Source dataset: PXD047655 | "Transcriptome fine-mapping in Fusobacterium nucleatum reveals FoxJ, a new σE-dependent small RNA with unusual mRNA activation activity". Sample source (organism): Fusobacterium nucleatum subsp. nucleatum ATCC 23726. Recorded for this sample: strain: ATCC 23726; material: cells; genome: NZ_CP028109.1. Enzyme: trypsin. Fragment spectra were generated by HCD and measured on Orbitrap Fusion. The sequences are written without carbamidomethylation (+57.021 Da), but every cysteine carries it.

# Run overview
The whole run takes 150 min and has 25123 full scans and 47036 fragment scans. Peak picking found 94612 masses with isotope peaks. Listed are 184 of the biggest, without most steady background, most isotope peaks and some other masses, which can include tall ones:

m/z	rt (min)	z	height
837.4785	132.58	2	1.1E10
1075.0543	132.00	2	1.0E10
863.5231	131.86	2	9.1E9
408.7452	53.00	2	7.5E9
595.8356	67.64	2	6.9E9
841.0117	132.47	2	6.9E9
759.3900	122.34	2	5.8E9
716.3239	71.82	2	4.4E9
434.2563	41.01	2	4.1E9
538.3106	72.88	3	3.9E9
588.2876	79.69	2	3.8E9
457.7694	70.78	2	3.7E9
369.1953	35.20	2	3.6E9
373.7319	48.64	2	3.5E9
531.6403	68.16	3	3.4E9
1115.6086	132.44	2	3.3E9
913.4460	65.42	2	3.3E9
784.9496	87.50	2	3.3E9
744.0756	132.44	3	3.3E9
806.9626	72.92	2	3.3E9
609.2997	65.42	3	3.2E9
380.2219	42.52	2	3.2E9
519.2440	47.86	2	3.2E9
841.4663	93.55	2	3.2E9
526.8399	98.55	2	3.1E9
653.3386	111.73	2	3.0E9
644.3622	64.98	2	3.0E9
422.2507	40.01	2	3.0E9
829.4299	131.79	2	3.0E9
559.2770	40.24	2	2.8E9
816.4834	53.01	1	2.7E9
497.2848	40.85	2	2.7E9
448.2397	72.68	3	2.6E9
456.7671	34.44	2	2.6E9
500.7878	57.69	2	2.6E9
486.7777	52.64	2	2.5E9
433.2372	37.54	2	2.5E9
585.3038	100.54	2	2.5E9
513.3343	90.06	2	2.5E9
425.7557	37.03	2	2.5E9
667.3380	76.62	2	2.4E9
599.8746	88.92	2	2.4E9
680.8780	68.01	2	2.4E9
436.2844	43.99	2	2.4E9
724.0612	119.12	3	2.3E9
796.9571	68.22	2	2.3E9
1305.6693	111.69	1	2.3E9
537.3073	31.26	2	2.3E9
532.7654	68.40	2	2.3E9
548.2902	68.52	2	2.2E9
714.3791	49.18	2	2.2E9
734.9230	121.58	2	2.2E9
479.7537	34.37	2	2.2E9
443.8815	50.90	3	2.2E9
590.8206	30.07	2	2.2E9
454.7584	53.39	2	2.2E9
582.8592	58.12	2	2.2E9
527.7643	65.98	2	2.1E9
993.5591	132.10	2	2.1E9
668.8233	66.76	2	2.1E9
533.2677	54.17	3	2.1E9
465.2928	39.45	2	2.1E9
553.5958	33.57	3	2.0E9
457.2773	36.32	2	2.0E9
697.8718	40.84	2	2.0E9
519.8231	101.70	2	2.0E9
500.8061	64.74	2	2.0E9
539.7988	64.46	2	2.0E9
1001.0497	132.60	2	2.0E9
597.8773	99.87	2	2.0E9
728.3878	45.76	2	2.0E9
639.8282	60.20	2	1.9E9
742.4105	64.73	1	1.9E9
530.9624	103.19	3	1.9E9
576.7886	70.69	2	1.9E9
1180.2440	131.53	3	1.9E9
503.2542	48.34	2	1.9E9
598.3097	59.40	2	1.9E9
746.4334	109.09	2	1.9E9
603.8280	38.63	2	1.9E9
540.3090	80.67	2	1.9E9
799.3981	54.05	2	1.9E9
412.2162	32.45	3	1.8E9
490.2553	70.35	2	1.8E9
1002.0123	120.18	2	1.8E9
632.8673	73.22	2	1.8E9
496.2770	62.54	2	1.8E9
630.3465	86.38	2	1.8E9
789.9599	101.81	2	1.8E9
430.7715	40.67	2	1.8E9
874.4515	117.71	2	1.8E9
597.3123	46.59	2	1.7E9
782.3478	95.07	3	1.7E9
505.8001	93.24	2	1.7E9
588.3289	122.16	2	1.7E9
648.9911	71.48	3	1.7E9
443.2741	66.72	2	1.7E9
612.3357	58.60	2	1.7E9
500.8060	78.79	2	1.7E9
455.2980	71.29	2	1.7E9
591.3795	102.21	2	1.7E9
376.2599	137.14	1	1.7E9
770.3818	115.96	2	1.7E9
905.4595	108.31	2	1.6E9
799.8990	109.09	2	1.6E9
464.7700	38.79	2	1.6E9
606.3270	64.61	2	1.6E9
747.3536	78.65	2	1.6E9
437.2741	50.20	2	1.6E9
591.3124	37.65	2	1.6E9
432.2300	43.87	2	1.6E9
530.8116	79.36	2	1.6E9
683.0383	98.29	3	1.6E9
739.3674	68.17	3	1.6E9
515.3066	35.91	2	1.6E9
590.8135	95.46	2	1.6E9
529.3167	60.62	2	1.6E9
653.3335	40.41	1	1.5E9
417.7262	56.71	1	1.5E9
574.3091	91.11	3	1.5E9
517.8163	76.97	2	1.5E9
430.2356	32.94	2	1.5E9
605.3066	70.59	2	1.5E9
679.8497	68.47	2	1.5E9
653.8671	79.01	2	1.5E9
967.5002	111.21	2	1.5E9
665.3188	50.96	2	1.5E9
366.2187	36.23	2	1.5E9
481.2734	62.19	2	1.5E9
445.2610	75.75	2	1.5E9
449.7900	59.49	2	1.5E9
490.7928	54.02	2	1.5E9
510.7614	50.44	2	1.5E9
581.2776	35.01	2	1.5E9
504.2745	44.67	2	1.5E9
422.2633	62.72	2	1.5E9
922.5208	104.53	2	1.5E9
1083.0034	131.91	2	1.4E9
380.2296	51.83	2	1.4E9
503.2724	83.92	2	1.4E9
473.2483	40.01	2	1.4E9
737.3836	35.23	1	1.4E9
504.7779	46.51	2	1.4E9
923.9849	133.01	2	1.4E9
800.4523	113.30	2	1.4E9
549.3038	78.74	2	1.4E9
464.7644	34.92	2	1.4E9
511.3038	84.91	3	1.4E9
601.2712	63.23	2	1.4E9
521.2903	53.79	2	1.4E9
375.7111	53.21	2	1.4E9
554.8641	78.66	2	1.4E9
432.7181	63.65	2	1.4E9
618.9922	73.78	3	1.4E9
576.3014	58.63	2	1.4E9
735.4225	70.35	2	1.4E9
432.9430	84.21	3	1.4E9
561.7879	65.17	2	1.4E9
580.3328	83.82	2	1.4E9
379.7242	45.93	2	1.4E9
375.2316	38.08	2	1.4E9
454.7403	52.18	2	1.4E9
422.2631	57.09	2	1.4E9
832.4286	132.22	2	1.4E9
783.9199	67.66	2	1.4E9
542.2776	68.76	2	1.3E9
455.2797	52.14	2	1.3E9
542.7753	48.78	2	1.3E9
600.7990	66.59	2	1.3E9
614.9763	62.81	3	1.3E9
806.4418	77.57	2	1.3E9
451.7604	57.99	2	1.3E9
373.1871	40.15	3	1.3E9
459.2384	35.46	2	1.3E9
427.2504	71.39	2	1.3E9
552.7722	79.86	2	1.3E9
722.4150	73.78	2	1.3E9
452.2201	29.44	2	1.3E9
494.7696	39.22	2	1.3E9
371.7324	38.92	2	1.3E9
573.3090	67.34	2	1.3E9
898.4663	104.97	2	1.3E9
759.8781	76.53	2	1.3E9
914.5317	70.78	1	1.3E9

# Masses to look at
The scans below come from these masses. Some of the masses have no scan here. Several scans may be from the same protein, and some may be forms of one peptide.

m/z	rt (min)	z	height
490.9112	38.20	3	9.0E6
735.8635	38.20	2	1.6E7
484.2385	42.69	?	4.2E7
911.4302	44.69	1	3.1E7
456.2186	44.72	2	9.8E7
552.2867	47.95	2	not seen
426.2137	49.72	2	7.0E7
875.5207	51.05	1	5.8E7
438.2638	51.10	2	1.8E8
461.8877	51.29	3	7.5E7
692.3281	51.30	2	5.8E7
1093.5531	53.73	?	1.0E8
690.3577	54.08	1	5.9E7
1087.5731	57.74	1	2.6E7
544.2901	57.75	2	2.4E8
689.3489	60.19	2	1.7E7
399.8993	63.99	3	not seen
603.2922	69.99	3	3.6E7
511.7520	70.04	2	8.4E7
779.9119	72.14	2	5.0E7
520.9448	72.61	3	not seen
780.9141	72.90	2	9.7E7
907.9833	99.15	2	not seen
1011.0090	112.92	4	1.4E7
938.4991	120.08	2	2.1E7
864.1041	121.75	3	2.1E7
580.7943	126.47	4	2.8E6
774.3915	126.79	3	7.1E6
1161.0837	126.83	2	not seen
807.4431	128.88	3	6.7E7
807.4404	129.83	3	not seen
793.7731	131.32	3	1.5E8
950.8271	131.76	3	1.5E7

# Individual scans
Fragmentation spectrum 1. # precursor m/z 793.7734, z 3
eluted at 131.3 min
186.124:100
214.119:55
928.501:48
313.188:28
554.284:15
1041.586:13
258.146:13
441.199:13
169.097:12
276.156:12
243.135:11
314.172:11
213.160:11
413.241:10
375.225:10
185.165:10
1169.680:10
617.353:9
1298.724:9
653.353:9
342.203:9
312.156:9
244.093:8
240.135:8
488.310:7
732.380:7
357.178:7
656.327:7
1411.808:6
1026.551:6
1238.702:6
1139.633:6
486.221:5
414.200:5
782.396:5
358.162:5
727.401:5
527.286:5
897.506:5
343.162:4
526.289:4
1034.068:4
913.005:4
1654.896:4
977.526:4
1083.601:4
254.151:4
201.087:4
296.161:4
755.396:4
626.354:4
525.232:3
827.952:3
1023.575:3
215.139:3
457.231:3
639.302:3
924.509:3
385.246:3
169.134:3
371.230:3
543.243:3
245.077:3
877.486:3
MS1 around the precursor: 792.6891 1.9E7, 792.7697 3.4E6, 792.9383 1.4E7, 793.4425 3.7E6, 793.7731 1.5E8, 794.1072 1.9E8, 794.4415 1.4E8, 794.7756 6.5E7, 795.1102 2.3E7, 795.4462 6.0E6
Putative peptide: NVVLEAVNELEKLPVDELVEK
Estimated confidence: 0.99
Protein: Acetyl-coenzyme A carboxylase carboxyl transferase subunit alpha (accA, Q8RG99)
Explained peaks:
* 276.16 = y2
* 375.23 = y3
* 488.31 = y4
* 617.35 = y5
* 732.38 = y6
* 928.50 = y8
* 1041.59 = y9
* 1169.68 = y10
* 1298.72 = y11
* 1411.81 = y12
* 1654.90 = y14
* 827.95 = y14++
* 877.49 = y15++
* 913.01 = y16++
* 977.53 = y17++
* 1034.07 = y18++
* 1083.60 = y19++
* 214.12 = b2
* 313.19 = b3
* 626.35 = b6
* 258.15 = y2-H2O
* 1023.58 = y9-H2O
* 296.16 = b3-NH3
* 186.12 = a2
* 185.17 = internal-VL-CO
* 201.09 = internal-EA
* 213.16 = internal-VL
* 215.14 = internal-LE-CO
* 243.14 = internal-LE
* 244.09 = internal-NE
* 245.08 = internal-DE
* 312.16 = internal-PVD
* 314.17 = internal-LEA
* 342.20 = internal-VLE
* 343.16 = internal-VNE
* 357.18 = internal-NEL
* 358.16 = internal-DEL
* 371.23 = internal-LEK
* 413.24 = internal-VLEA
* 414.20 = internal-EAVN
* 441.20 = internal-PVDE
* 457.23 = internal-VDEL
* 486.22 = internal-NELE
* 554.28 = internal-PVDEL
* 653.35 = internal-PVDELV

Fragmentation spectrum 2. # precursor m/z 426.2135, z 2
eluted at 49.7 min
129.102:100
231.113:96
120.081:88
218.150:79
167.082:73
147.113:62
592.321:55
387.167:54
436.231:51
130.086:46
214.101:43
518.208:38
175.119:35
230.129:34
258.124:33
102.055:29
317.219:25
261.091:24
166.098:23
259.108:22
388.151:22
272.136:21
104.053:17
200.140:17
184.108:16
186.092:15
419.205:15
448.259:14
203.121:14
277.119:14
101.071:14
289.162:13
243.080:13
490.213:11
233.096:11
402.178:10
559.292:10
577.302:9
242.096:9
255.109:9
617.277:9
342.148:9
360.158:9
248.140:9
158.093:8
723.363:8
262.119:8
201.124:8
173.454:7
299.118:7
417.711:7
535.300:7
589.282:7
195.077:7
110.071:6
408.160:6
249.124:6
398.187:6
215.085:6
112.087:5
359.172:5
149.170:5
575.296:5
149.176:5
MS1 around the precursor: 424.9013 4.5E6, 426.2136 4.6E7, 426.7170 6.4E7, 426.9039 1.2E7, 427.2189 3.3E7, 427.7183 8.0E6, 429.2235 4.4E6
Putative peptide: QMGVFNR
Estimated confidence: 0.99
Protein: Acetyl-coenzyme A carboxylase carboxyl transferase subunit alpha (accA, Q8RG99)
Explained peaks:
* 175.12 = y1
* 289.16 = y2
* 436.23 = y3
* 535.30 = y4
* 592.32 = y5
* 723.36 = y6
* 158.09 = y1-NH3
* 272.14 = y2-NH3
* 419.21 = y3-NH3
* 575.30 = y5-NH3
* 242.10 = b2-H2O
* 243.08 = b2-NH3
* 299.12 = b3-H2O
* 398.19 = b4-H2O
* 101.07 = a1
* 104.05 = imm M
* 112.09 = imm R-NH3
* 120.08 = imm F

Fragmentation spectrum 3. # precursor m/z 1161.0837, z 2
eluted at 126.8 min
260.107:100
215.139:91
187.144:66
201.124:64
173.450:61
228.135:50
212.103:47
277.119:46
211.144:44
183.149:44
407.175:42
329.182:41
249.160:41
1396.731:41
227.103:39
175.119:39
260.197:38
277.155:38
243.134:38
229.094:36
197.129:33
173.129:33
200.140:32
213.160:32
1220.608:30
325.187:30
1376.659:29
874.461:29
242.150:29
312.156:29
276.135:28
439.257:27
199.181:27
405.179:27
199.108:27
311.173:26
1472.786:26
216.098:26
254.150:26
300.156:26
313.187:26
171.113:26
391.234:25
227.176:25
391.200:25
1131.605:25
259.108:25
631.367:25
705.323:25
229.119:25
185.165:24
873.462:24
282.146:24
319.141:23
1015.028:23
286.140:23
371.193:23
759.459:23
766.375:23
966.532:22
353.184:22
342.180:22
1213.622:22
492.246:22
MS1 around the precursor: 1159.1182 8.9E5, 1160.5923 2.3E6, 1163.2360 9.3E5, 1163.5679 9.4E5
Putative peptide: MQFEFQIEELEHKIEELK selected as M+1
Estimated confidence: 0.70
Could also be: another sequence or form (confidence 0.30)
Protein: Acetyl-coenzyme A carboxylase carboxyl transferase subunit alpha (accA, Q8RG99), if the peptide is right
Explained peaks:
* 260.20 = y2
* 631.37 = y5
* 759.46 = y6
* 1396.73 = y11
* 260.11 = b2
* 407.18 = b3

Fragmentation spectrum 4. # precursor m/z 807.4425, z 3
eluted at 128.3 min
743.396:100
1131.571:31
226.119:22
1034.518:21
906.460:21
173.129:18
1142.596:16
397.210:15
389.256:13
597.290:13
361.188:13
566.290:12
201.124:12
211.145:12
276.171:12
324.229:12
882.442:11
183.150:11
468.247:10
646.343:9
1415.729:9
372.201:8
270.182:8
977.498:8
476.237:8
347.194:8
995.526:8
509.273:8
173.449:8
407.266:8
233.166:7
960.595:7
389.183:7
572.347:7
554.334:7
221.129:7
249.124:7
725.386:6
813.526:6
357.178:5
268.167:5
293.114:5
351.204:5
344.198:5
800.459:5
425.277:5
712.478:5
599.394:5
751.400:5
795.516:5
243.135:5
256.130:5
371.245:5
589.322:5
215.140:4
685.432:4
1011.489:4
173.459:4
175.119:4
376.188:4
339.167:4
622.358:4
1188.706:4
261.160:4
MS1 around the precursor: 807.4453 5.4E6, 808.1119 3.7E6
Putative peptide: FKLPILTFIDTPGAYPGLEAEK
Estimated confidence: 0.99
Protein: Acetyl-coenzyme A carboxylase carboxyl transferase subunit alpha (accA, Q8RG99)
Explained peaks:
* 347.19 = y3
* 476.24 = y4
* 589.32 = y5
* 646.34 = y6
* 743.40 = y7
* 372.20 = y7++
* 906.46 = y8
* 977.50 = y9
* 1034.52 = y10
* 1131.57 = y11
* 566.29 = y11++
* 276.17 = b2
* 389.26 = b3
* 599.39 = b5
* 712.48 = b6
* 813.53 = b7
* 407.27 = b7++
* 960.60 = b8
* 1188.71 = b10
* 725.39 = y7-H2O
* 371.25 = b3-H2O
* 795.52 = b7-H2O
* 183.15 = internal-LP-CO
* 211.15 = internal-LP
* 215.14 = internal-LT
* 221.13 = internal-TF-CO
* 226.12 = internal-PGA
* 233.17 = internal-FI-CO
* 243.14 = internal-LE
* 249.12 = internal-TF
* 256.13 = internal-TPG
* 261.16 = internal-FI
* 268.17 = internal-PGL
* 324.23 = internal-LPI
* 376.19 = internal-FID
* 389.18 = internal-PGAY
* 397.21 = internal-PGLE
* 425.28 = internal-PILT
* 468.25 = internal-PGLEA
* 572.35 = internal-PILTF
* 597.29 = internal-PGLEAE
* 685.43 = internal-PILTFI
Likely also present: TVSSVFIMELSQFK, charge 2, m/z 808.42; its peaks: b2 201.12, y4 509.27, y5 622.36, y6 751.40, y7 882.44, y8 995.53, y9 1142.60, y12 1415.73

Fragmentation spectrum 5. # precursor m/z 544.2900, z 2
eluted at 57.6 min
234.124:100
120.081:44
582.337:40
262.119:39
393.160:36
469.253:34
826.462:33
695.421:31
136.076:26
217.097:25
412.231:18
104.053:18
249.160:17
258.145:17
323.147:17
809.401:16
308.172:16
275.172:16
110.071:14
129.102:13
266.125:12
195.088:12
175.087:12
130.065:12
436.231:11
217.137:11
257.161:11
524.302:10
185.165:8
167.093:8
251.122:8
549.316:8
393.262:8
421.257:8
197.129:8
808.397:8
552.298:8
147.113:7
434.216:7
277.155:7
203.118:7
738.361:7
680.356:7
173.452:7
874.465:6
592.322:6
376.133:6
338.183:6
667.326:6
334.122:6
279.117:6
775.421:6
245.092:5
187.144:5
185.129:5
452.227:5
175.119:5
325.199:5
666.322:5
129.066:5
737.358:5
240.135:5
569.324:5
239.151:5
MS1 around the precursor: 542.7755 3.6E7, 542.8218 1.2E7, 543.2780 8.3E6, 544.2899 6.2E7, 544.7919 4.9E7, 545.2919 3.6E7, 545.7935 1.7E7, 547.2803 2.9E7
Putative peptide: NFMIIGHQK
Estimated confidence: 0.99
Protein: Acetyl-coenzyme A carboxylase carboxyl transferase subunit alpha (accA, Q8RG99)
Explained peaks:
* 147.11 = y1
* 275.17 = y2
* 412.23 = y3
* 469.25 = y4
* 582.34 = y5
* 695.42 = y6
* 826.46 = y7
* 262.12 = b2
* 393.16 = b3
* 129.10 = y1-H2O
* 257.16 = y2-H2O
* 258.15 = y2-NH3
* 452.23 = y4-NH3
* 245.09 = b2-NH3
* 376.13 = b3-NH3
* 234.12 = a2
* 167.09 = internal-GH-CO
* 195.09 = internal-GH
* 251.12 = internal-FM-CO
* 266.13 = internal-HQ
* 279.12 = internal-FM
* 308.17 = internal-IGH
* 323.15 = internal-GHQ
* 421.26 = internal-IIGH
* 436.23 = internal-IGHQ
* 104.05 = imm M
* 110.07 = imm H
* 120.08 = imm F

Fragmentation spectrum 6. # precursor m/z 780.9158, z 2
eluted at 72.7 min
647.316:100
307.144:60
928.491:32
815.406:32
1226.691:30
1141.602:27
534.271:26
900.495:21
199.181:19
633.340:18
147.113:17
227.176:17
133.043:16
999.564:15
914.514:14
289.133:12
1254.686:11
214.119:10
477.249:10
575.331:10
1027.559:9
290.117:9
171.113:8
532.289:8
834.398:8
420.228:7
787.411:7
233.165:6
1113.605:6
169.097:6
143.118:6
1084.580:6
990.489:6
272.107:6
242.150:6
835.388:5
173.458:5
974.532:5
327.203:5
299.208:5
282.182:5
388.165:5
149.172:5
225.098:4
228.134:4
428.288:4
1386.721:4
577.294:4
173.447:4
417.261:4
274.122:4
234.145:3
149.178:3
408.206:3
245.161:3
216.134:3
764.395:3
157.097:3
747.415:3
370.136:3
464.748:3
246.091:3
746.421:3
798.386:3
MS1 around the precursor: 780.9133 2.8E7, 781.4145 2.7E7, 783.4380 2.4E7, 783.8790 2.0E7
Putative peptide: LFRDDPAIVGGLCK
Estimated confidence: 0.99
Protein: Acetyl-coenzyme A carboxylase carboxyl transferase subunit alpha (accA, Q8RG99)
Explained peaks:
* 147.11 = y1
* 307.14 = y2
* 420.23 = y3
* 477.25 = y4
* 534.27 = y5
* 633.34 = y6
* 746.42 = y7
* 914.51 = y9
* 417.26 = b3
* 532.29 = b4
* 647.32 = b5
* 815.41 = b7
* 408.21 = b7++
* 928.49 = b8
* 464.75 = b8++
* 1027.56 = b9
* 1084.58 = b10
* 1141.60 = b11
* 1254.69 = b12
* 289.13 = y2-H2O
* 290.12 = y2-NH3
* 798.39 = b7-NH3
* 233.17 = a2
* 787.41 = a7
* 900.50 = a8
* 999.56 = a9
* 1113.61 = a11
* 1226.69 = a12
* 143.12 = internal-GL-CO
* 157.10 = internal-VG
* 169.10 = internal-PA
* 171.11 = internal-GL
* 214.12 = internal-VGG
* 228.13 = internal-GGL
* 274.12 = internal-LC
* 282.18 = internal-PAI
* 327.20 = internal-IVGG
* 388.17 = internal-GGLC
* 133.04 = imm C(cam)

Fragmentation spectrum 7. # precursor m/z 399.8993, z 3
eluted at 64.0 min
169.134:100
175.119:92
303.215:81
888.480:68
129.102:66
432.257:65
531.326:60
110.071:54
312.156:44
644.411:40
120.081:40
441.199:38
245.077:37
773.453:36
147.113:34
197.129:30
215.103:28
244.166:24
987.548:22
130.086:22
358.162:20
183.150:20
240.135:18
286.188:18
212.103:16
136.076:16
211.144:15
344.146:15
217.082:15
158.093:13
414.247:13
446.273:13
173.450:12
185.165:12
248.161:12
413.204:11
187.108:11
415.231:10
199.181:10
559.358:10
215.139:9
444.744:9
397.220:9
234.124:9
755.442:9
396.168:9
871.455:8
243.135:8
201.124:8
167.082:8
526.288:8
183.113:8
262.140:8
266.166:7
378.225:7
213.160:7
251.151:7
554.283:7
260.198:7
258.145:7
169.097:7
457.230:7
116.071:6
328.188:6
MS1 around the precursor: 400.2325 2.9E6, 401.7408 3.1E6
Putative peptide: LPVDELVEKR
Estimated confidence: 0.50
Could also be: IPVDELVEKR (confidence 0.50)
Protein: Acetyl-coenzyme A carboxylase carboxyl transferase subunit alpha (accA, Q8RG99)
Explained peaks for the first candidate:
* 175.12 = y1
* 303.22 = y2
* 432.26 = y3
* 531.33 = y4
* 266.17 = y4++
* 644.41 = y5
* 773.45 = y6
* 888.48 = y7
* 444.74 = y7++
* 987.55 = y8
* 211.14 = b2
* 554.28 = b5
* 158.09 = y1-NH3
* 286.19 = y2-NH3
* 414.25 = y3-H2O
* 415.23 = y3-NH3
* 755.44 = y6-H2O
* 378.23 = y6-H2O++
* 871.46 = y7-NH3
* 183.15 = a2
* 526.29 = a5
* 169.13 = internal-PV-CO
* 185.17 = internal-LV-CO
* 187.11 = internal-VD-CO
* 197.13 = internal-PV
* 213.16 = internal-LV
* 215.10 = internal-VD
* 215.14 = internal-EL-CO
* 217.08 = internal-DE-CO
* 240.14 = internal-EK-H2O
* 243.14 = internal-EL
* 245.08 = internal-DE
* 258.15 = internal-EK
* 312.16 = internal-PVD
* 344.15 = internal-VDE
* 358.16 = internal-DEL
* 441.20 = internal-PVDE
* 457.23 = internal-VDEL

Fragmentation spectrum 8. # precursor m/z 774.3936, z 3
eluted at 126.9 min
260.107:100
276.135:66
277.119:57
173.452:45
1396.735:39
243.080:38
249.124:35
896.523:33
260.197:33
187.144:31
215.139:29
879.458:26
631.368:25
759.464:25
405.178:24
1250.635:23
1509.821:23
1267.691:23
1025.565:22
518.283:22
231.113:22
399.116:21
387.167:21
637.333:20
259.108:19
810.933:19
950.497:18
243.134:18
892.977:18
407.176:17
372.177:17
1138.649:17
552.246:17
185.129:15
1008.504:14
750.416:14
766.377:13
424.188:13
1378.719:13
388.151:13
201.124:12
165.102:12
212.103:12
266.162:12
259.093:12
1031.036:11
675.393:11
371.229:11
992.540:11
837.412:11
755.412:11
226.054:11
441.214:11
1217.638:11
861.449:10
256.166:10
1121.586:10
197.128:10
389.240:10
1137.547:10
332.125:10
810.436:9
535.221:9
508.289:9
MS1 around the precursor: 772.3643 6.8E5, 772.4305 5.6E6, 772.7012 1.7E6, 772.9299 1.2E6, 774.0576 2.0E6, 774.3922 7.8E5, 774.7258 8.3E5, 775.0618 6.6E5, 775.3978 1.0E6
Putative peptide: MQFEFQIEELEHKIEELK selected as M+1
Estimated confidence: 0.99
Protein: Acetyl-coenzyme A carboxylase carboxyl transferase subunit alpha (accA, Q8RG99)
Explained peaks:
* 260.20 = y2
* 389.24 = y3
* 518.28 = y4
* 631.37 = y5
* 759.46 = y6
* 896.52 = y7
* 1025.57 = y8
* 1138.65 = y9
* 1267.69 = y10
* 1396.74 = y11
* 1509.82 = y12
* 755.41 = y12++
* 892.98 = y14++
* 1031.04 = y16++
* 260.11 = b2
* 407.18 = b3
* 371.23 = y3-H2O
* 1378.72 = y11-H2O
* 810.44 = y13-H2O++
* 810.93 = y13-NH3++
* 243.08 = b2-NH3
* 372.18 = internal-IEE
* 387.17 = internal-QFE-H2O
* 405.18 = internal-QFE
* 424.19 = internal-FEF
* 508.29 = internal-LEHK
* 552.25 = internal-QFEF

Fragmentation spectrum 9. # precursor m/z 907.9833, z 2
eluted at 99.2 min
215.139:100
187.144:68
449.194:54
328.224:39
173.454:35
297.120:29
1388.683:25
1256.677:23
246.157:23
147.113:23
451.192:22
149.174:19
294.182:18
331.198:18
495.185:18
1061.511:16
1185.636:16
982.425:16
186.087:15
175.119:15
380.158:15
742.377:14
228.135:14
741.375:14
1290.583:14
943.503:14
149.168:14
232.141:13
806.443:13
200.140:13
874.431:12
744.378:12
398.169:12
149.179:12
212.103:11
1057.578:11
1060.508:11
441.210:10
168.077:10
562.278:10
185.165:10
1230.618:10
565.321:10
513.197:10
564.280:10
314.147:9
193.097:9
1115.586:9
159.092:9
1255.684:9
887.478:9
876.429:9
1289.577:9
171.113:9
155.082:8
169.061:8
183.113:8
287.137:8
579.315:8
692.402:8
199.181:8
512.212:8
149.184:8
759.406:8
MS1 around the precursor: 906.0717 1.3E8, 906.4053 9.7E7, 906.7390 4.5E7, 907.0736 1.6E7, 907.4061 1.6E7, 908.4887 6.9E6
Putative peptide: TLLVSADTAHNLGDIFK
Estimated confidence: 0.99
Protein: arsenite-transporting ATPase (HMPREF0397_1651, D5REL6)
Explained peaks:
* 147.11 = y1
* 294.18 = y2
* 579.32 = y5
* 692.40 = y6
* 806.44 = y7
* 943.50 = y8
* 1115.59 = y10
* 1230.62 = y11
* 1388.68 = y13
* 744.38 = y14++
* 215.14 = b2
* 328.22 = b3
* 187.14 = a2

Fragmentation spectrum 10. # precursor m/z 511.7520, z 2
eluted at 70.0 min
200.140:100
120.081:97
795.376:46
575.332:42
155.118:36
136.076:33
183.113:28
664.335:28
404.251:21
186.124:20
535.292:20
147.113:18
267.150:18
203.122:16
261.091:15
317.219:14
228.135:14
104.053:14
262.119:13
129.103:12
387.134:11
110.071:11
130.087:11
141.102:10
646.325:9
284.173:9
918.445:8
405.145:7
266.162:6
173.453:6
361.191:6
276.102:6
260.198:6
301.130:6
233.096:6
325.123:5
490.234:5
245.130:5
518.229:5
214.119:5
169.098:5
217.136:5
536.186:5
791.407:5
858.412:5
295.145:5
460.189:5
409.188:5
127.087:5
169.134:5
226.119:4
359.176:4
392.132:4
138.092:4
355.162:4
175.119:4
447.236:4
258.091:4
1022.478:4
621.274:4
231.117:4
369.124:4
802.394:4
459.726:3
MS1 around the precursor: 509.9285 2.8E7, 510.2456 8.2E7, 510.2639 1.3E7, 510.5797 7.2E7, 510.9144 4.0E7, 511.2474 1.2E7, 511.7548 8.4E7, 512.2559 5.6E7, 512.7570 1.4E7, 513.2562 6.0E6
Putative peptide: NLMEMSGIK
Estimated confidence: 0.90
Protein: Acetyl-coenzyme A carboxylase carboxyl transferase subunit alpha (accA, Q8RG99)
Explained peaks:
* 147.11 = y1
* 260.20 = y2
* 317.22 = y3
* 404.25 = y4
* 535.29 = y5
* 664.34 = y6
* 795.38 = y7
* 228.14 = b2
* 359.18 = b3
* 129.10 = y1-H2O
* 130.09 = y1-NH3
* 646.33 = y6-H2O
* 200.14 = a2
* 258.09 = internal-MSG-H2O
* 276.10 = internal-MSG
* 392.13 = internal-MEM
* 405.15 = internal-EMSG
* 104.05 = imm M

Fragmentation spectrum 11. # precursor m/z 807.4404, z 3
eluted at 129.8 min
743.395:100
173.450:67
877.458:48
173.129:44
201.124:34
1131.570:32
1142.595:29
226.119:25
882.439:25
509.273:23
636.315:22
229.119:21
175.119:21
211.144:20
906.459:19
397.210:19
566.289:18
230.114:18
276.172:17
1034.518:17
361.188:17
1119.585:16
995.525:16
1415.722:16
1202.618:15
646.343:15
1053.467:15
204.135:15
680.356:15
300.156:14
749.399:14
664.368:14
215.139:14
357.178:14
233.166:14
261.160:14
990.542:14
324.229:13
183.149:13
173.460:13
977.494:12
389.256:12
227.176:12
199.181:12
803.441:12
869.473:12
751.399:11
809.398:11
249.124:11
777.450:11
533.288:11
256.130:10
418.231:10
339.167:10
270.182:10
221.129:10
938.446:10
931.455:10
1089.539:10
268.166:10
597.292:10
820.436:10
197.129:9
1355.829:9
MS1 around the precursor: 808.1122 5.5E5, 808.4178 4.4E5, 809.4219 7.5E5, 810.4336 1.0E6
Same precursor as scan 4, but 2 min later. The peaks in common include scan 4's b3, y6, y7, y8, y9, y10, y11 and y11++.
Putative peptide: FKLPILTFIDTPGAYPGLEAEK
Estimated confidence: 0.90
Protein: Acetyl-coenzyme A carboxylase carboxyl transferase subunit alpha (accA, Q8RG99)
Explained peaks:
* 646.34 = y6
* 743.40 = y7
* 906.46 = y8
* 977.49 = y9
* 1034.52 = y10
* 1131.57 = y11
* 566.29 = y11++
* 276.17 = b2
* 389.26 = b3
* 226.12 = internal-PGA
* 256.13 = internal-TPG
* 268.17 = internal-PGL
* 300.16 = internal-GLE
* 324.23 = internal-LPI
* 397.21 = internal-PGLE
* 597.29 = internal-PGLEAE

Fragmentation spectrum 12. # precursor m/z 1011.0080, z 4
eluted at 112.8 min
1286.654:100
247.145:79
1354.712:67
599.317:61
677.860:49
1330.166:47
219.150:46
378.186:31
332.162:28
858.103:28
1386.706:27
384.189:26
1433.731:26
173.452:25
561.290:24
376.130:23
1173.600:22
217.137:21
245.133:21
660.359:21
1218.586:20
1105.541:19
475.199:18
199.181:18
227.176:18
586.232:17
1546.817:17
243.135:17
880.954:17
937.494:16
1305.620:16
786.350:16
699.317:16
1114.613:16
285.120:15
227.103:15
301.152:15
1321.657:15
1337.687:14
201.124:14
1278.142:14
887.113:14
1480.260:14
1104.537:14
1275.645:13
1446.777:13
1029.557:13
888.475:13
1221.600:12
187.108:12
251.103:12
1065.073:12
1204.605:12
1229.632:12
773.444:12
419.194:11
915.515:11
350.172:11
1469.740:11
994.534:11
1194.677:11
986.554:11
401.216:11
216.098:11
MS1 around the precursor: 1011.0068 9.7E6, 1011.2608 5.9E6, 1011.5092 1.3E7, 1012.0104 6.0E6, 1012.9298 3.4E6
Putative peptide: VFMLENSVYSVISPEGCAAILYKDPNRVEEAANNLK
Estimated confidence: 0.90
Protein: Acetyl-coenzyme A carboxylase carboxyl transferase subunit alpha (accA, Q8RG99)
Explained peaks:
* 1354.71 = y12
* 677.86 = y12++
* 880.95 = y15++
* 937.49 = y16++
* 1029.56 = y18++
* 1065.07 = y19++
* 1173.60 = y21++
* 858.10 = y23+++
* 1330.17 = y24++
* 887.11 = y24+++
* 1386.71 = y25++
* 247.15 = b2
* 378.19 = b3
* 1469.74 = b13
* 1286.65 = b23++
* 1337.69 = y12-NH3
* 1321.66 = y24-NH3++
* 1278.14 = b23-NH3++
* 219.15 = a2
* 187.11 = internal-SV
* 199.18 = internal-IL-CO
* 201.12 = internal-IS
* 217.14 = internal-ML-CO
* 227.10 = internal-PE
* 227.18 = internal-IL
* 243.14 = internal-LE
* 245.13 = internal-ML
* 251.10 = internal-YS
* 301.15 = internal-NSV
* 332.16 = internal-SVY-H2O
* 350.17 = internal-SVY
* 586.23 = internal-PEGCAA

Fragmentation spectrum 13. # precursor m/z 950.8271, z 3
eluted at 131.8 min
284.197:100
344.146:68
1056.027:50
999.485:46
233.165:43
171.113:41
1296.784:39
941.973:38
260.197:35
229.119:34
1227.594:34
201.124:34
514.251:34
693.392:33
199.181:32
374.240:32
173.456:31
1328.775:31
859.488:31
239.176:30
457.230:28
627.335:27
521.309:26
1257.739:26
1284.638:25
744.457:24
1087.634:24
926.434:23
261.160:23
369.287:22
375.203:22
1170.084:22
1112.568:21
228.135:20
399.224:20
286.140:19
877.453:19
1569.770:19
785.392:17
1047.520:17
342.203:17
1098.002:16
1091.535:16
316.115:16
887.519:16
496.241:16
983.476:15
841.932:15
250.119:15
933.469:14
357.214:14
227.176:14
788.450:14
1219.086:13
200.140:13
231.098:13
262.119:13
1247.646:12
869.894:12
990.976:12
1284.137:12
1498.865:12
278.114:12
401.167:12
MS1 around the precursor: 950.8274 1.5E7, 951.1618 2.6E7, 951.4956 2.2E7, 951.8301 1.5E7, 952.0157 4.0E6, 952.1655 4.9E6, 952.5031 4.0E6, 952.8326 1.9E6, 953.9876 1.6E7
Putative peptide: IGLIDDIIDEALGGAHRGPEDTAFNLK
Estimated confidence: 0.99
Protein: a variant or close relative of Acetyl-coenzyme A carboxylase carboxyl transferase subunit alpha (accA, Q8RG99)
Explained peaks:
* 260.20 = y2
* 374.24 = y3
* 521.31 = y4
* 261.16 = y4++
* 693.39 = y6
* 1091.54 = y10
* 1247.65 = y11
* 1569.77 = y15
* 785.39 = y15++
* 841.93 = y16++
* 877.45 = y17++
* 941.97 = y18++
* 999.49 = y19++
* 1056.03 = y20++
* 1112.57 = y21++
* 1170.08 = y22++
* 1227.59 = y23++
* 1284.14 = y24++
* 171.11 = b2
* 284.20 = b3
* 627.34 = b6
* 357.21 = y3-NH3
* 933.47 = y18-NH3++
* 990.98 = y19-NH3++
* 1047.52 = y20-NH3++
* 1219.09 = y23-NH3++
* 199.18 = internal-LI-CO
* 200.14 = internal-NL-CO
* 201.12 = internal-ID-CO
* 227.18 = internal-LI
* 228.14 = internal-NL
* 229.12 = internal-ID
* 262.12 = internal-FN
* 316.12 = internal-DEA
* 342.20 = internal-LID
* 344.15 = internal-IDD
* 375.20 = internal-FNL
* 399.22 = internal-GLID
* 457.23 = internal-LIDD
* 1284.64 = y24++ isotope

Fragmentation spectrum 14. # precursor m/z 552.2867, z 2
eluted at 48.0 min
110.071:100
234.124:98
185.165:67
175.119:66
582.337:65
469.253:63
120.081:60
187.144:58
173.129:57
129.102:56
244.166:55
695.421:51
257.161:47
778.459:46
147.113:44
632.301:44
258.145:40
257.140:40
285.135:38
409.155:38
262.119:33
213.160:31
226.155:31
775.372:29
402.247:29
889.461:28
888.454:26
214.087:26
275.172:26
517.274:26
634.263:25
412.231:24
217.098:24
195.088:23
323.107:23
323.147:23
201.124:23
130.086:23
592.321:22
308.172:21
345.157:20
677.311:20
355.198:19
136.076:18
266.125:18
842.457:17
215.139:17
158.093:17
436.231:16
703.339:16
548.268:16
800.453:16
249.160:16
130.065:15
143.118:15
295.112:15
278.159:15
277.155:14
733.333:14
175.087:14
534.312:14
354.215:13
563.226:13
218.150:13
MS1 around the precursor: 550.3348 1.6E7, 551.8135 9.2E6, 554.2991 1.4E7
Relative to scan 5, this peptide measures about 15.99 Da heavier. Shared peaks include scan 5's b2, y1, y2, y3, y4, y5 and y6. Moved by the same mass: scan 5's b3 to 409.16, y7 to 842.46.
Putative peptide: NFM(+15.99)IIGHQK
Estimated confidence: 0.99
Protein: Acetyl-coenzyme A carboxylase carboxyl transferase subunit alpha (accA, Q8RG99)
Explained peaks:
* 147.11 = y1
* 275.17 = y2
* 412.23 = y3
* 469.25 = y4
* 582.34 = y5
* 695.42 = y6
* 842.46 = y7
* 262.12 = b2
* 409.16 = b3
* 129.10 = y1-H2O
* 130.09 = y1-NH3
* 257.16 = y2-H2O
* 258.15 = y2-NH3
* 778.46 = y7-CH4SO
* 345.16 = b3-CH4SO
* 234.12 = a2
* 308.17 = internal-IGH
* 323.15 = internal-GHQ
* 436.23 = internal-IGHQ
* 110.07 = imm H
* 120.08 = imm F

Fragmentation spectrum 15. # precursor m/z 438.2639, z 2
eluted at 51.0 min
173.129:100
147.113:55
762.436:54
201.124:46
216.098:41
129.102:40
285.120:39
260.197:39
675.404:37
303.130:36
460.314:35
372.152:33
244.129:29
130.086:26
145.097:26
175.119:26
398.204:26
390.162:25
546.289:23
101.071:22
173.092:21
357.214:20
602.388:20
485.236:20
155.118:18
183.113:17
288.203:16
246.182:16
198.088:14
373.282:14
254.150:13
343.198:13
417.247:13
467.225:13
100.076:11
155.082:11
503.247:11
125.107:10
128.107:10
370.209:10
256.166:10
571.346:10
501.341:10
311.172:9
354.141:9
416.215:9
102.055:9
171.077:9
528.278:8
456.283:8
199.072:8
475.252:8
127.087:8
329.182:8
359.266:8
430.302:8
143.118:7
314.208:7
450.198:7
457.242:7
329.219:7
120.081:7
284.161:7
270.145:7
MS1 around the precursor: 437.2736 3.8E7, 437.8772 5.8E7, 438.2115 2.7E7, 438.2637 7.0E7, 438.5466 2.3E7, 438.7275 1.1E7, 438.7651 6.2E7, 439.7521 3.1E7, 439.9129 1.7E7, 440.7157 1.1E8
Putative peptide: LSSQSLLK
Estimated confidence: 0.99
Protein: Acetyl-coenzyme A carboxylase carboxyl transferase subunit alpha (accA, Q8RG99)
Explained peaks:
* 147.11 = y1
* 260.20 = y2
* 373.28 = y3
* 460.31 = y4
* 675.40 = y6
* 762.44 = y7
* 201.12 = b2
* 416.22 = b4
* 503.25 = b5
* 129.10 = y1-H2O
* 130.09 = y1-NH3
* 571.35 = y5-NH3
* 183.11 = b2-H2O
* 270.15 = b3-H2O
* 398.20 = b4-H2O
* 485.24 = b5-H2O
* 173.13 = a2
* 475.25 = a5
* 198.09 = internal-SQ-H2O
* 216.10 = internal-SQ
* 285.12 = internal-SSQ-H2O
* 303.13 = internal-SSQ
* 311.17 = internal-QSL-H2O
* 314.21 = internal-SLL
* 329.18 = internal-QSL
* 390.16 = internal-SSQS
* 101.07 = imm Q

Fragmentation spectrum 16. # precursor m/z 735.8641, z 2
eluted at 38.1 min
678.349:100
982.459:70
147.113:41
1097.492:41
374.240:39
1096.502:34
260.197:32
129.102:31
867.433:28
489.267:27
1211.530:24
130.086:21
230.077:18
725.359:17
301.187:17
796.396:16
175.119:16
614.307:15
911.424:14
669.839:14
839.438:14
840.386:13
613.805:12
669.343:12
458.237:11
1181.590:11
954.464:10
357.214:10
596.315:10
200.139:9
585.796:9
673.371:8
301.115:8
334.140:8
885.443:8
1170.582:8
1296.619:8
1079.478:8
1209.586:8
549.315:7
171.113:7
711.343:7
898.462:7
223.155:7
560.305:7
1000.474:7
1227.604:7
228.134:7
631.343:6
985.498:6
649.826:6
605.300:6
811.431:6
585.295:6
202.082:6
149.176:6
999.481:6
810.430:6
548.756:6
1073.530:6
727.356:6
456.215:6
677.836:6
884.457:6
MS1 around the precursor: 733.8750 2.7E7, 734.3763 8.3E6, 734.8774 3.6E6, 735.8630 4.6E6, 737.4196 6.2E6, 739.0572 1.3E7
Putative peptide: DPNRVEEAAN(+0.98)NLK
Estimated confidence: 0.95
Could also be: DPNRVEEAANN(+0.98)LK (confidence 0.05)
Protein: Acetyl-coenzyme A carboxylase carboxyl transferase subunit alpha (accA, Q8RG99)
Explained peaks for the first candidate:
* 147.11 = y1
* 260.20 = y2
* 374.24 = y3
* 489.27 = y4
* 560.31 = y5
* 631.34 = y6
* 678.35 = y12++
* 711.34 = b6
* 840.39 = b7
* 911.42 = b8
* 456.22 = b8++
* 982.46 = b9
* 1097.49 = b10
* 1211.53 = b11
* 129.10 = y1-H2O
* 130.09 = y1-NH3
* 357.21 = y3-NH3
* 669.34 = y12-H2O++
* 669.84 = y12-NH3++
* 1079.48 = b10-H2O
* 954.46 = a9
* 727.36 = parent-NH3++
* 200.14 = internal-NL-CO
* 202.08 = internal-N(+0.98)N-CO
* 228.13 = internal-NL
* 230.08 = internal-N(+0.98)N
* 301.12 = internal-AN(+0.98)N
* 596.32 = internal-PNRVE
* 725.36 = internal-PNRVEE

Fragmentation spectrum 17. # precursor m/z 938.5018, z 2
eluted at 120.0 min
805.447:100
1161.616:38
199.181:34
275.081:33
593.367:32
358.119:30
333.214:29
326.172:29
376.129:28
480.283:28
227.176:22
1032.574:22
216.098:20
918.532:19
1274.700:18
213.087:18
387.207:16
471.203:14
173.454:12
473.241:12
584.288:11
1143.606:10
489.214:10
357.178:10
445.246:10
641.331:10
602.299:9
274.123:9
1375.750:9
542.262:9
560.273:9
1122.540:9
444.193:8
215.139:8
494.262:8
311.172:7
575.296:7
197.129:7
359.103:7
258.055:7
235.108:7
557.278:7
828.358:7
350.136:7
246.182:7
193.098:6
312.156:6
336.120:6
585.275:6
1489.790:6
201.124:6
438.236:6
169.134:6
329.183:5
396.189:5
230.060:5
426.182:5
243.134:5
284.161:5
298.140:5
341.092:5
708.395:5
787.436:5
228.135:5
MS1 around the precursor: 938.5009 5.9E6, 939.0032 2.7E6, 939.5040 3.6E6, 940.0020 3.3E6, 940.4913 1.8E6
Putative peptide: LLCNTIENLPDLFSVK
Estimated confidence: 0.99
Protein: arsenite-transporting ATPase (HMPREF0397_1651, D5REL6)
Explained peaks:
* 246.18 = y2
* 333.21 = y3
* 480.28 = y4
* 593.37 = y5
* 708.40 = y6
* 805.45 = y7
* 918.53 = y8
* 1032.57 = y9
* 1161.62 = y10
* 1274.70 = y11
* 1375.75 = y12
* 1489.79 = y13
* 227.18 = b2
* 387.21 = b3
* 602.30 = b5
* 787.44 = y7-H2O
* 1143.61 = y10-H2O
* 584.29 = b5-H2O
* 585.28 = b5-NH3
* 199.18 = a2
* 197.13 = internal-TI-H2O
* 213.09 = internal-PD
* 215.14 = internal-TI
* 216.10 = internal-NT
* 228.14 = internal-NL
* 235.11 = internal-FS
* 243.13 = internal-IE
* 274.12 = internal-LC
* 275.08 = internal-CN
* 311.17 = internal-NTI-H2O
* 326.17 = internal-LPD
* 329.18 = internal-NTI
* 357.18 = internal-IEN
* 358.12 = internal-CNT-H2O
* 376.13 = internal-CNT
* 473.24 = internal-PDLF
* 489.21 = internal-LCNT
* 560.27 = internal-PDLFS

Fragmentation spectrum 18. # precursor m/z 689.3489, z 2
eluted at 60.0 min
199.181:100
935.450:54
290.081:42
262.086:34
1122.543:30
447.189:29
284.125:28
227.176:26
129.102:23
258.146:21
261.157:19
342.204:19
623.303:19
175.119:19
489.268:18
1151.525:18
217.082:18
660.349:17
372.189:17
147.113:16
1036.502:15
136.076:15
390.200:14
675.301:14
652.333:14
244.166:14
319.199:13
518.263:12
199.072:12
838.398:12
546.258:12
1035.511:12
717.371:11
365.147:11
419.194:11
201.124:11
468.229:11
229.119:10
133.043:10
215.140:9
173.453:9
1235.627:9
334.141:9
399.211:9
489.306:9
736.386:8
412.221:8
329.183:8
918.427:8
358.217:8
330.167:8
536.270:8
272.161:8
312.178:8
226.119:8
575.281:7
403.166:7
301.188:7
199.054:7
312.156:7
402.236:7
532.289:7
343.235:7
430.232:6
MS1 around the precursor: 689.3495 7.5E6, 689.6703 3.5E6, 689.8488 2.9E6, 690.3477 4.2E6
Putative peptide: IIDTPGEYVENK
Estimated confidence: 0.99
Protein: Ethanolamine utilization protein, EutP (eutP, D5RF42)
Explained peaks:
* 147.11 = y1
* 261.16 = y2
* 390.20 = y3
* 489.27 = y4
* 652.33 = y5
* 838.40 = y7
* 935.45 = y8
* 468.23 = y8++
* 1036.50 = y9
* 1151.53 = y10
* 227.18 = b2
* 342.20 = b3
* 129.10 = y1-H2O
* 372.19 = y3-H2O
* 918.43 = y8-NH3
* 199.18 = a2
* 284.13 = internal-PGE
* 312.16 = internal-IDT-H2O
* 330.17 = internal-IDT
* 447.19 = internal-PGEY
* 546.26 = internal-PGEYV
* 675.30 = internal-PGEYVE
* 136.08 = imm Y

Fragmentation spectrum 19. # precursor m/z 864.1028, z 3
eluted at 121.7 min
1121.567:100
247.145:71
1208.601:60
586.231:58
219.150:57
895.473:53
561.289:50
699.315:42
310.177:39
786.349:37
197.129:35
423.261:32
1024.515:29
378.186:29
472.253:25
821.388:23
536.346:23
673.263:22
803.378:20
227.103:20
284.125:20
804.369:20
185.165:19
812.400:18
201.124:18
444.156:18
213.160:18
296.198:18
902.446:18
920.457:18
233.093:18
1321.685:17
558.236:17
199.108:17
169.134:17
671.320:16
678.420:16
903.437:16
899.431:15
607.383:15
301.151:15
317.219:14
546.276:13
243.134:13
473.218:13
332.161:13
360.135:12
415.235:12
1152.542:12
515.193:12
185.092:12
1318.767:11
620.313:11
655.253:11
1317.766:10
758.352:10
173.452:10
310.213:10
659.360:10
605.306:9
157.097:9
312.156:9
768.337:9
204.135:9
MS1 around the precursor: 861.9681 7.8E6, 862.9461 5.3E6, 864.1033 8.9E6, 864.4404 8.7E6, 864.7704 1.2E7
Putative peptide: VFMLENSVYSVISPEGCAAILYK
Estimated confidence: 0.99
Protein: Acetyl-coenzyme A carboxylase carboxyl transferase subunit alpha (accA, Q8RG99)
Explained peaks:
* 310.18 = y2
* 423.26 = y3
* 536.35 = y4
* 607.38 = y5
* 678.42 = y6
* 895.47 = y8
* 1024.52 = y9
* 1121.57 = y10
* 561.29 = y10++
* 1208.60 = y11
* 1321.69 = y12
* 247.15 = b2
* 378.19 = b3
* 620.31 = b5
* 821.39 = b7
* 920.46 = b8
* 803.38 = b7-H2O
* 804.37 = b7-NH3
* 902.45 = b8-H2O
* 903.44 = b8-NH3
* 1152.54 = b10-H2O
* 219.15 = a2
* 157.10 = internal-SP-CO
* 185.09 = internal-SP
* 185.17 = internal-VI-CO
* 199.11 = internal-PE-CO
* 201.12 = internal-IS
* 213.16 = internal-VI
* 227.10 = internal-PE
* 243.13 = internal-LE
* 284.13 = internal-PEG
* 301.15 = internal-NSV
* 360.14 = internal-GCAA
* 444.16 = internal-PEGC
* 515.19 = internal-PEGCA
* 586.23 = internal-PEGCAA

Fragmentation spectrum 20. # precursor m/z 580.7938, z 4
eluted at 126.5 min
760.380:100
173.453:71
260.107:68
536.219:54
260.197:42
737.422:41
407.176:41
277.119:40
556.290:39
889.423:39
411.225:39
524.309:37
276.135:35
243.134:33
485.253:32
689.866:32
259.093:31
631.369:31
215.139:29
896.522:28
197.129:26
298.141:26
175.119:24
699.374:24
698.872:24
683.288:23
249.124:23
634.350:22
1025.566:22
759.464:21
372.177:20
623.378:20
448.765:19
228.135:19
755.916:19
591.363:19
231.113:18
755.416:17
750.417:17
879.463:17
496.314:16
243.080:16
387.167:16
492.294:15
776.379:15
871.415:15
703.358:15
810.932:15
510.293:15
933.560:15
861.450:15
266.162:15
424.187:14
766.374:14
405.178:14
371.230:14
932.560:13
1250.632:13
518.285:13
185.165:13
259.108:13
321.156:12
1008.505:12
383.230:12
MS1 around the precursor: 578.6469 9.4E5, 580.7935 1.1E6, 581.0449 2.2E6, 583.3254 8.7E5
Putative peptide: MQFEFQIEELEHKIEELK
Estimated confidence: 0.99
Protein: Acetyl-coenzyme A carboxylase carboxyl transferase subunit alpha (accA, Q8RG99)
Explained peaks:
* 260.20 = y2
* 518.29 = y4
* 631.37 = y5
* 759.46 = y6
* 896.52 = y7
* 448.77 = y7++
* 1025.57 = y8
* 634.35 = y10++
* 698.87 = y11++
* 755.42 = y12++
* 260.11 = b2
* 407.18 = b3
* 536.22 = b4
* 683.29 = b5
* 371.23 = y3-H2O
* 689.87 = y11-H2O++
* 810.93 = y13-NH3++
* 243.08 = b2-NH3
* 372.18 = internal-IEE
* 387.17 = internal-QFE-H2O
* 405.18 = internal-QFE
* 424.19 = internal-FEF
* 699.37 = y11++ isotope
* 755.92 = y12++ isotope

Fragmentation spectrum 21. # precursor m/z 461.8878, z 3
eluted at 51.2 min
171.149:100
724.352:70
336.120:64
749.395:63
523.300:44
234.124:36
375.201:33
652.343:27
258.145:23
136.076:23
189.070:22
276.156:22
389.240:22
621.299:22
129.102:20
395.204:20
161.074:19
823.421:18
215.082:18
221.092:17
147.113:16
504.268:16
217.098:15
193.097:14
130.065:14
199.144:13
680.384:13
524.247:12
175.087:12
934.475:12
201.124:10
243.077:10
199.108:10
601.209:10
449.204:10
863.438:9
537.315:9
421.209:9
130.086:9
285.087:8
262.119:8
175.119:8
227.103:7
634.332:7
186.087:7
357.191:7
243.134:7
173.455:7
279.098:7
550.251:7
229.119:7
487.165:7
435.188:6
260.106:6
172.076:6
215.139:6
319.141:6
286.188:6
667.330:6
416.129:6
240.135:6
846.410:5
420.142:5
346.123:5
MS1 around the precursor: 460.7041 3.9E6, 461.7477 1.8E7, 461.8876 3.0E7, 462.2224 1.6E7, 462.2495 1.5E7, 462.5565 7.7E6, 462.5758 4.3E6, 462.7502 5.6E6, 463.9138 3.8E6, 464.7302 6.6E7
Putative peptide: NFGMANPEGYRK
Estimated confidence: 0.99
Protein: Acetyl-coenzyme A carboxylase carboxyl transferase subunit alpha (accA, Q8RG99)
Explained peaks:
* 147.11 = y1
* 523.30 = y4
* 652.34 = y5
* 749.40 = y6
* 375.20 = y6++
* 863.44 = y7
* 934.48 = y8
* 262.12 = b2
* 319.14 = b3
* 129.10 = y1-H2O
* 130.09 = y1-NH3
* 286.19 = y2-NH3
* 634.33 = y5-H2O
* 846.41 = y7-NH3
* 234.12 = a2
* 260.11 = internal-GMA
* 136.08 = imm Y
Likely also present: VVGYDLEK, charge 2, m/z 461.75; its peaks: b2 199.14, y2 276.16, y3 389.24, y4 504.27, y5 667.33, y6 724.35, y7 823.42

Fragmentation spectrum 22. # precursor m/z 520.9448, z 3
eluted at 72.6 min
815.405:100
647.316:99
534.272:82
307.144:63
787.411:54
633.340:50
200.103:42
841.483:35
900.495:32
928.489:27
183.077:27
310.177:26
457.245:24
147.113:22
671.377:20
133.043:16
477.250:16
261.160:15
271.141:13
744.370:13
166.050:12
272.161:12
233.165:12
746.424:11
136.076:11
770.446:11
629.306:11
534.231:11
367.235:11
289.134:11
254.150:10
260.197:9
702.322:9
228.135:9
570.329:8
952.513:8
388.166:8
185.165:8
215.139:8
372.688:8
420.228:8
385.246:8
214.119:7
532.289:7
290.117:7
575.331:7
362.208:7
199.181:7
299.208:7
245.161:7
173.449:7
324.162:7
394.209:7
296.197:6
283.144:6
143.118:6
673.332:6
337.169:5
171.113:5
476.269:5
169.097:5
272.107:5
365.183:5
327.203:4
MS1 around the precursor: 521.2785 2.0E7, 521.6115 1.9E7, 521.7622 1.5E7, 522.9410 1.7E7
Same neutral mass as scan 6, at another charge and at about the same time. The peaks in common include scan 6's b8, y1, y2, y3, y4, y5, y6 and y7.
Putative peptide: LFRDDPAIVGGLCK
Estimated confidence: 0.99
Protein: Acetyl-coenzyme A carboxylase carboxyl transferase subunit alpha (accA, Q8RG99)
Explained peaks:
* 147.11 = y1
* 307.14 = y2
* 420.23 = y3
* 477.25 = y4
* 534.27 = y5
* 633.34 = y6
* 746.42 = y7
* 261.16 = b2
* 532.29 = b4
* 647.32 = b5
* 324.16 = b5++
* 744.37 = b6
* 372.69 = b6++
* 815.41 = b7
* 928.49 = b8
* 289.13 = y2-H2O
* 290.12 = y2-NH3
* 629.31 = b5-H2O
* 233.17 = a2
* 787.41 = a7
* 900.50 = a8
* 143.12 = internal-GL-CO
* 169.10 = internal-PA
* 171.11 = internal-GL
* 214.12 = internal-VGG
* 228.14 = internal-GGL
* 327.20 = internal-IVGG
* 388.17 = internal-GGLC
* 534.23 = internal-FRDD
* 133.04 = imm C(cam)
Likely also present: AQAVTLFYK, charge 2, m/z 520.80; its peaks: b2 200.10, b3 271.14, y2 310.18, y3 457.25, y4 570.33, y5 671.38, y6 770.45, y7 841.48

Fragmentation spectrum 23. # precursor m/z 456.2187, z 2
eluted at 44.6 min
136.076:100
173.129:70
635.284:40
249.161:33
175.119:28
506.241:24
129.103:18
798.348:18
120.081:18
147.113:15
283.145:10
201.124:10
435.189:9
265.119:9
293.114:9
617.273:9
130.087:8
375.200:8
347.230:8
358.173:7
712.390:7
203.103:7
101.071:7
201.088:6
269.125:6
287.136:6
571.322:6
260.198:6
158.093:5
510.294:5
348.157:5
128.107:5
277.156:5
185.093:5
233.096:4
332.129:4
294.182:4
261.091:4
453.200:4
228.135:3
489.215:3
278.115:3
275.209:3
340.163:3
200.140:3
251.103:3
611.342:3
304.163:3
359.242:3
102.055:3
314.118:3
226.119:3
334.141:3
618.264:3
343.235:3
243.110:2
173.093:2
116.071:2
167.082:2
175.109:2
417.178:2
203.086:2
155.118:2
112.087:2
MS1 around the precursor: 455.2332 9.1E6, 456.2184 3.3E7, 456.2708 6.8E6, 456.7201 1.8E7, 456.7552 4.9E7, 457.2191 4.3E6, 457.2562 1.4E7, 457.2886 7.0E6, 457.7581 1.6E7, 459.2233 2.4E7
Putative peptide: LYEMAER
Estimated confidence: 0.99
Protein: Acetyl-coenzyme A carboxylase carboxyl transferase subunit alpha (accA, Q8RG99)
Explained peaks:
* 175.12 = y1
* 304.16 = y2
* 375.20 = y3
* 506.24 = y4
* 635.28 = y5
* 798.35 = y6
* 277.16 = b2
* 158.09 = y1-NH3
* 287.14 = y2-NH3
* 358.17 = y3-NH3
* 489.22 = y4-NH3
* 617.27 = y5-H2O
* 249.16 = a2
* 173.09 = internal-AE-CO
* 201.09 = internal-AE
* 203.09 = internal-MA
* 233.10 = internal-EM-CO
* 261.09 = internal-EM
* 265.12 = internal-YE-CO
* 293.11 = internal-YE
* 314.12 = internal-EMA-H2O
* 332.13 = internal-EMA
* 102.06 = imm E
* 112.09 = imm R-NH3
* 136.08 = imm Y
Likely also present: TVTTYSIK, charge 2, m/z 456.76; its peaks: y1 147.11, b2 201.12, y2 260.20, y3 347.23, y4 510.29, y5 611.34, y6 712.39

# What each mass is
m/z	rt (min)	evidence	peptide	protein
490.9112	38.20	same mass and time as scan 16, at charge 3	DPNRVEEAAN(+0.98)NLK (site uncertain)	accA
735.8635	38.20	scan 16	DPNRVEEAAN(+0.98)NLK (site uncertain)	accA
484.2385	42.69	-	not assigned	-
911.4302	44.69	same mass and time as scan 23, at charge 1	LYEMAER	accA
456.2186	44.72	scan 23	LYEMAER	accA
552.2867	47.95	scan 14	NFM(+15.99)IIGHQK	accA
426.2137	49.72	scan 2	QMGVFNR	accA
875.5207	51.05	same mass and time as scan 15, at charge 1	LSSQSLLK	accA
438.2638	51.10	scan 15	LSSQSLLK	accA
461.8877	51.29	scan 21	NFGMANPEGYRK	accA
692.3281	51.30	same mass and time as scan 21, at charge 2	NFGMANPEGYRK	accA
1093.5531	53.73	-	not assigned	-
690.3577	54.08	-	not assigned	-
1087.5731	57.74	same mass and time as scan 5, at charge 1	NFMIIGHQK	accA
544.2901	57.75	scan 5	NFMIIGHQK	accA
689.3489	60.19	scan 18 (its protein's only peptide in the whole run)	IIDTPGEYVENK	eutP (rests on one peptide)
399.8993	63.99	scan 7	LPVDELVEKR (I or L uncertain)	accA
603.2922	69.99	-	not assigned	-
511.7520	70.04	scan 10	NLMEMSGIK	accA
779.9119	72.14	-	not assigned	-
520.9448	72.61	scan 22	LFRDDPAIVGGLCK	accA
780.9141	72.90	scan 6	LFRDDPAIVGGLCK	accA
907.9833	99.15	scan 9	TLLVSADTAHNLGDIFK	arsenite-transporting ATPase (D5REL6)
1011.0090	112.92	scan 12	VFMLENSVYSVISPEGCAAILYKDPNRVEEAANNLK	accA
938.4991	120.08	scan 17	LLCNTIENLPDLFSVK	arsenite-transporting ATPase (D5REL6)
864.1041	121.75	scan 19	VFMLENSVYSVISPEGCAAILYK	accA
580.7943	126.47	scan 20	MQFEFQIEELEHKIEELK	accA
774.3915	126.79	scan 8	MQFEFQIEELEHKIEELK selected as M+1	accA
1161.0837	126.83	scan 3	MQFEFQIEELEHKIEELK selected as M+1 (uncertain)	accA, if the peptide is right
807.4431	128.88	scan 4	FKLPILTFIDTPGAYPGLEAEK	accA
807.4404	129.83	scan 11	FKLPILTFIDTPGAYPGLEAEK	accA
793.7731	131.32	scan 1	NVVLEAVNELEKLPVDELVEK	accA
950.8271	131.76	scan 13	IGLIDDIIDEALGGAHRGPEDTAFNLK	a variant or close relative of accA

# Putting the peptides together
- Scans 1, 2, 4, 5, 6, 7, 8, 10, 11, 12, 13, 14, 15, 16, 19, 20, 21, 22 and 23: 15 peptides of Acetyl-coenzyme A carboxylase carboxyl transferase subunit alpha (accA, Q8RG99) or of its close relatives. Scan 3 may belong here too.
- Scans 9 and 17: 2 peptides of arsenite-transporting ATPase (HMPREF0397_1651, D5REL6). These scans cover residues 33-49 and 297-312 of its 396 residues.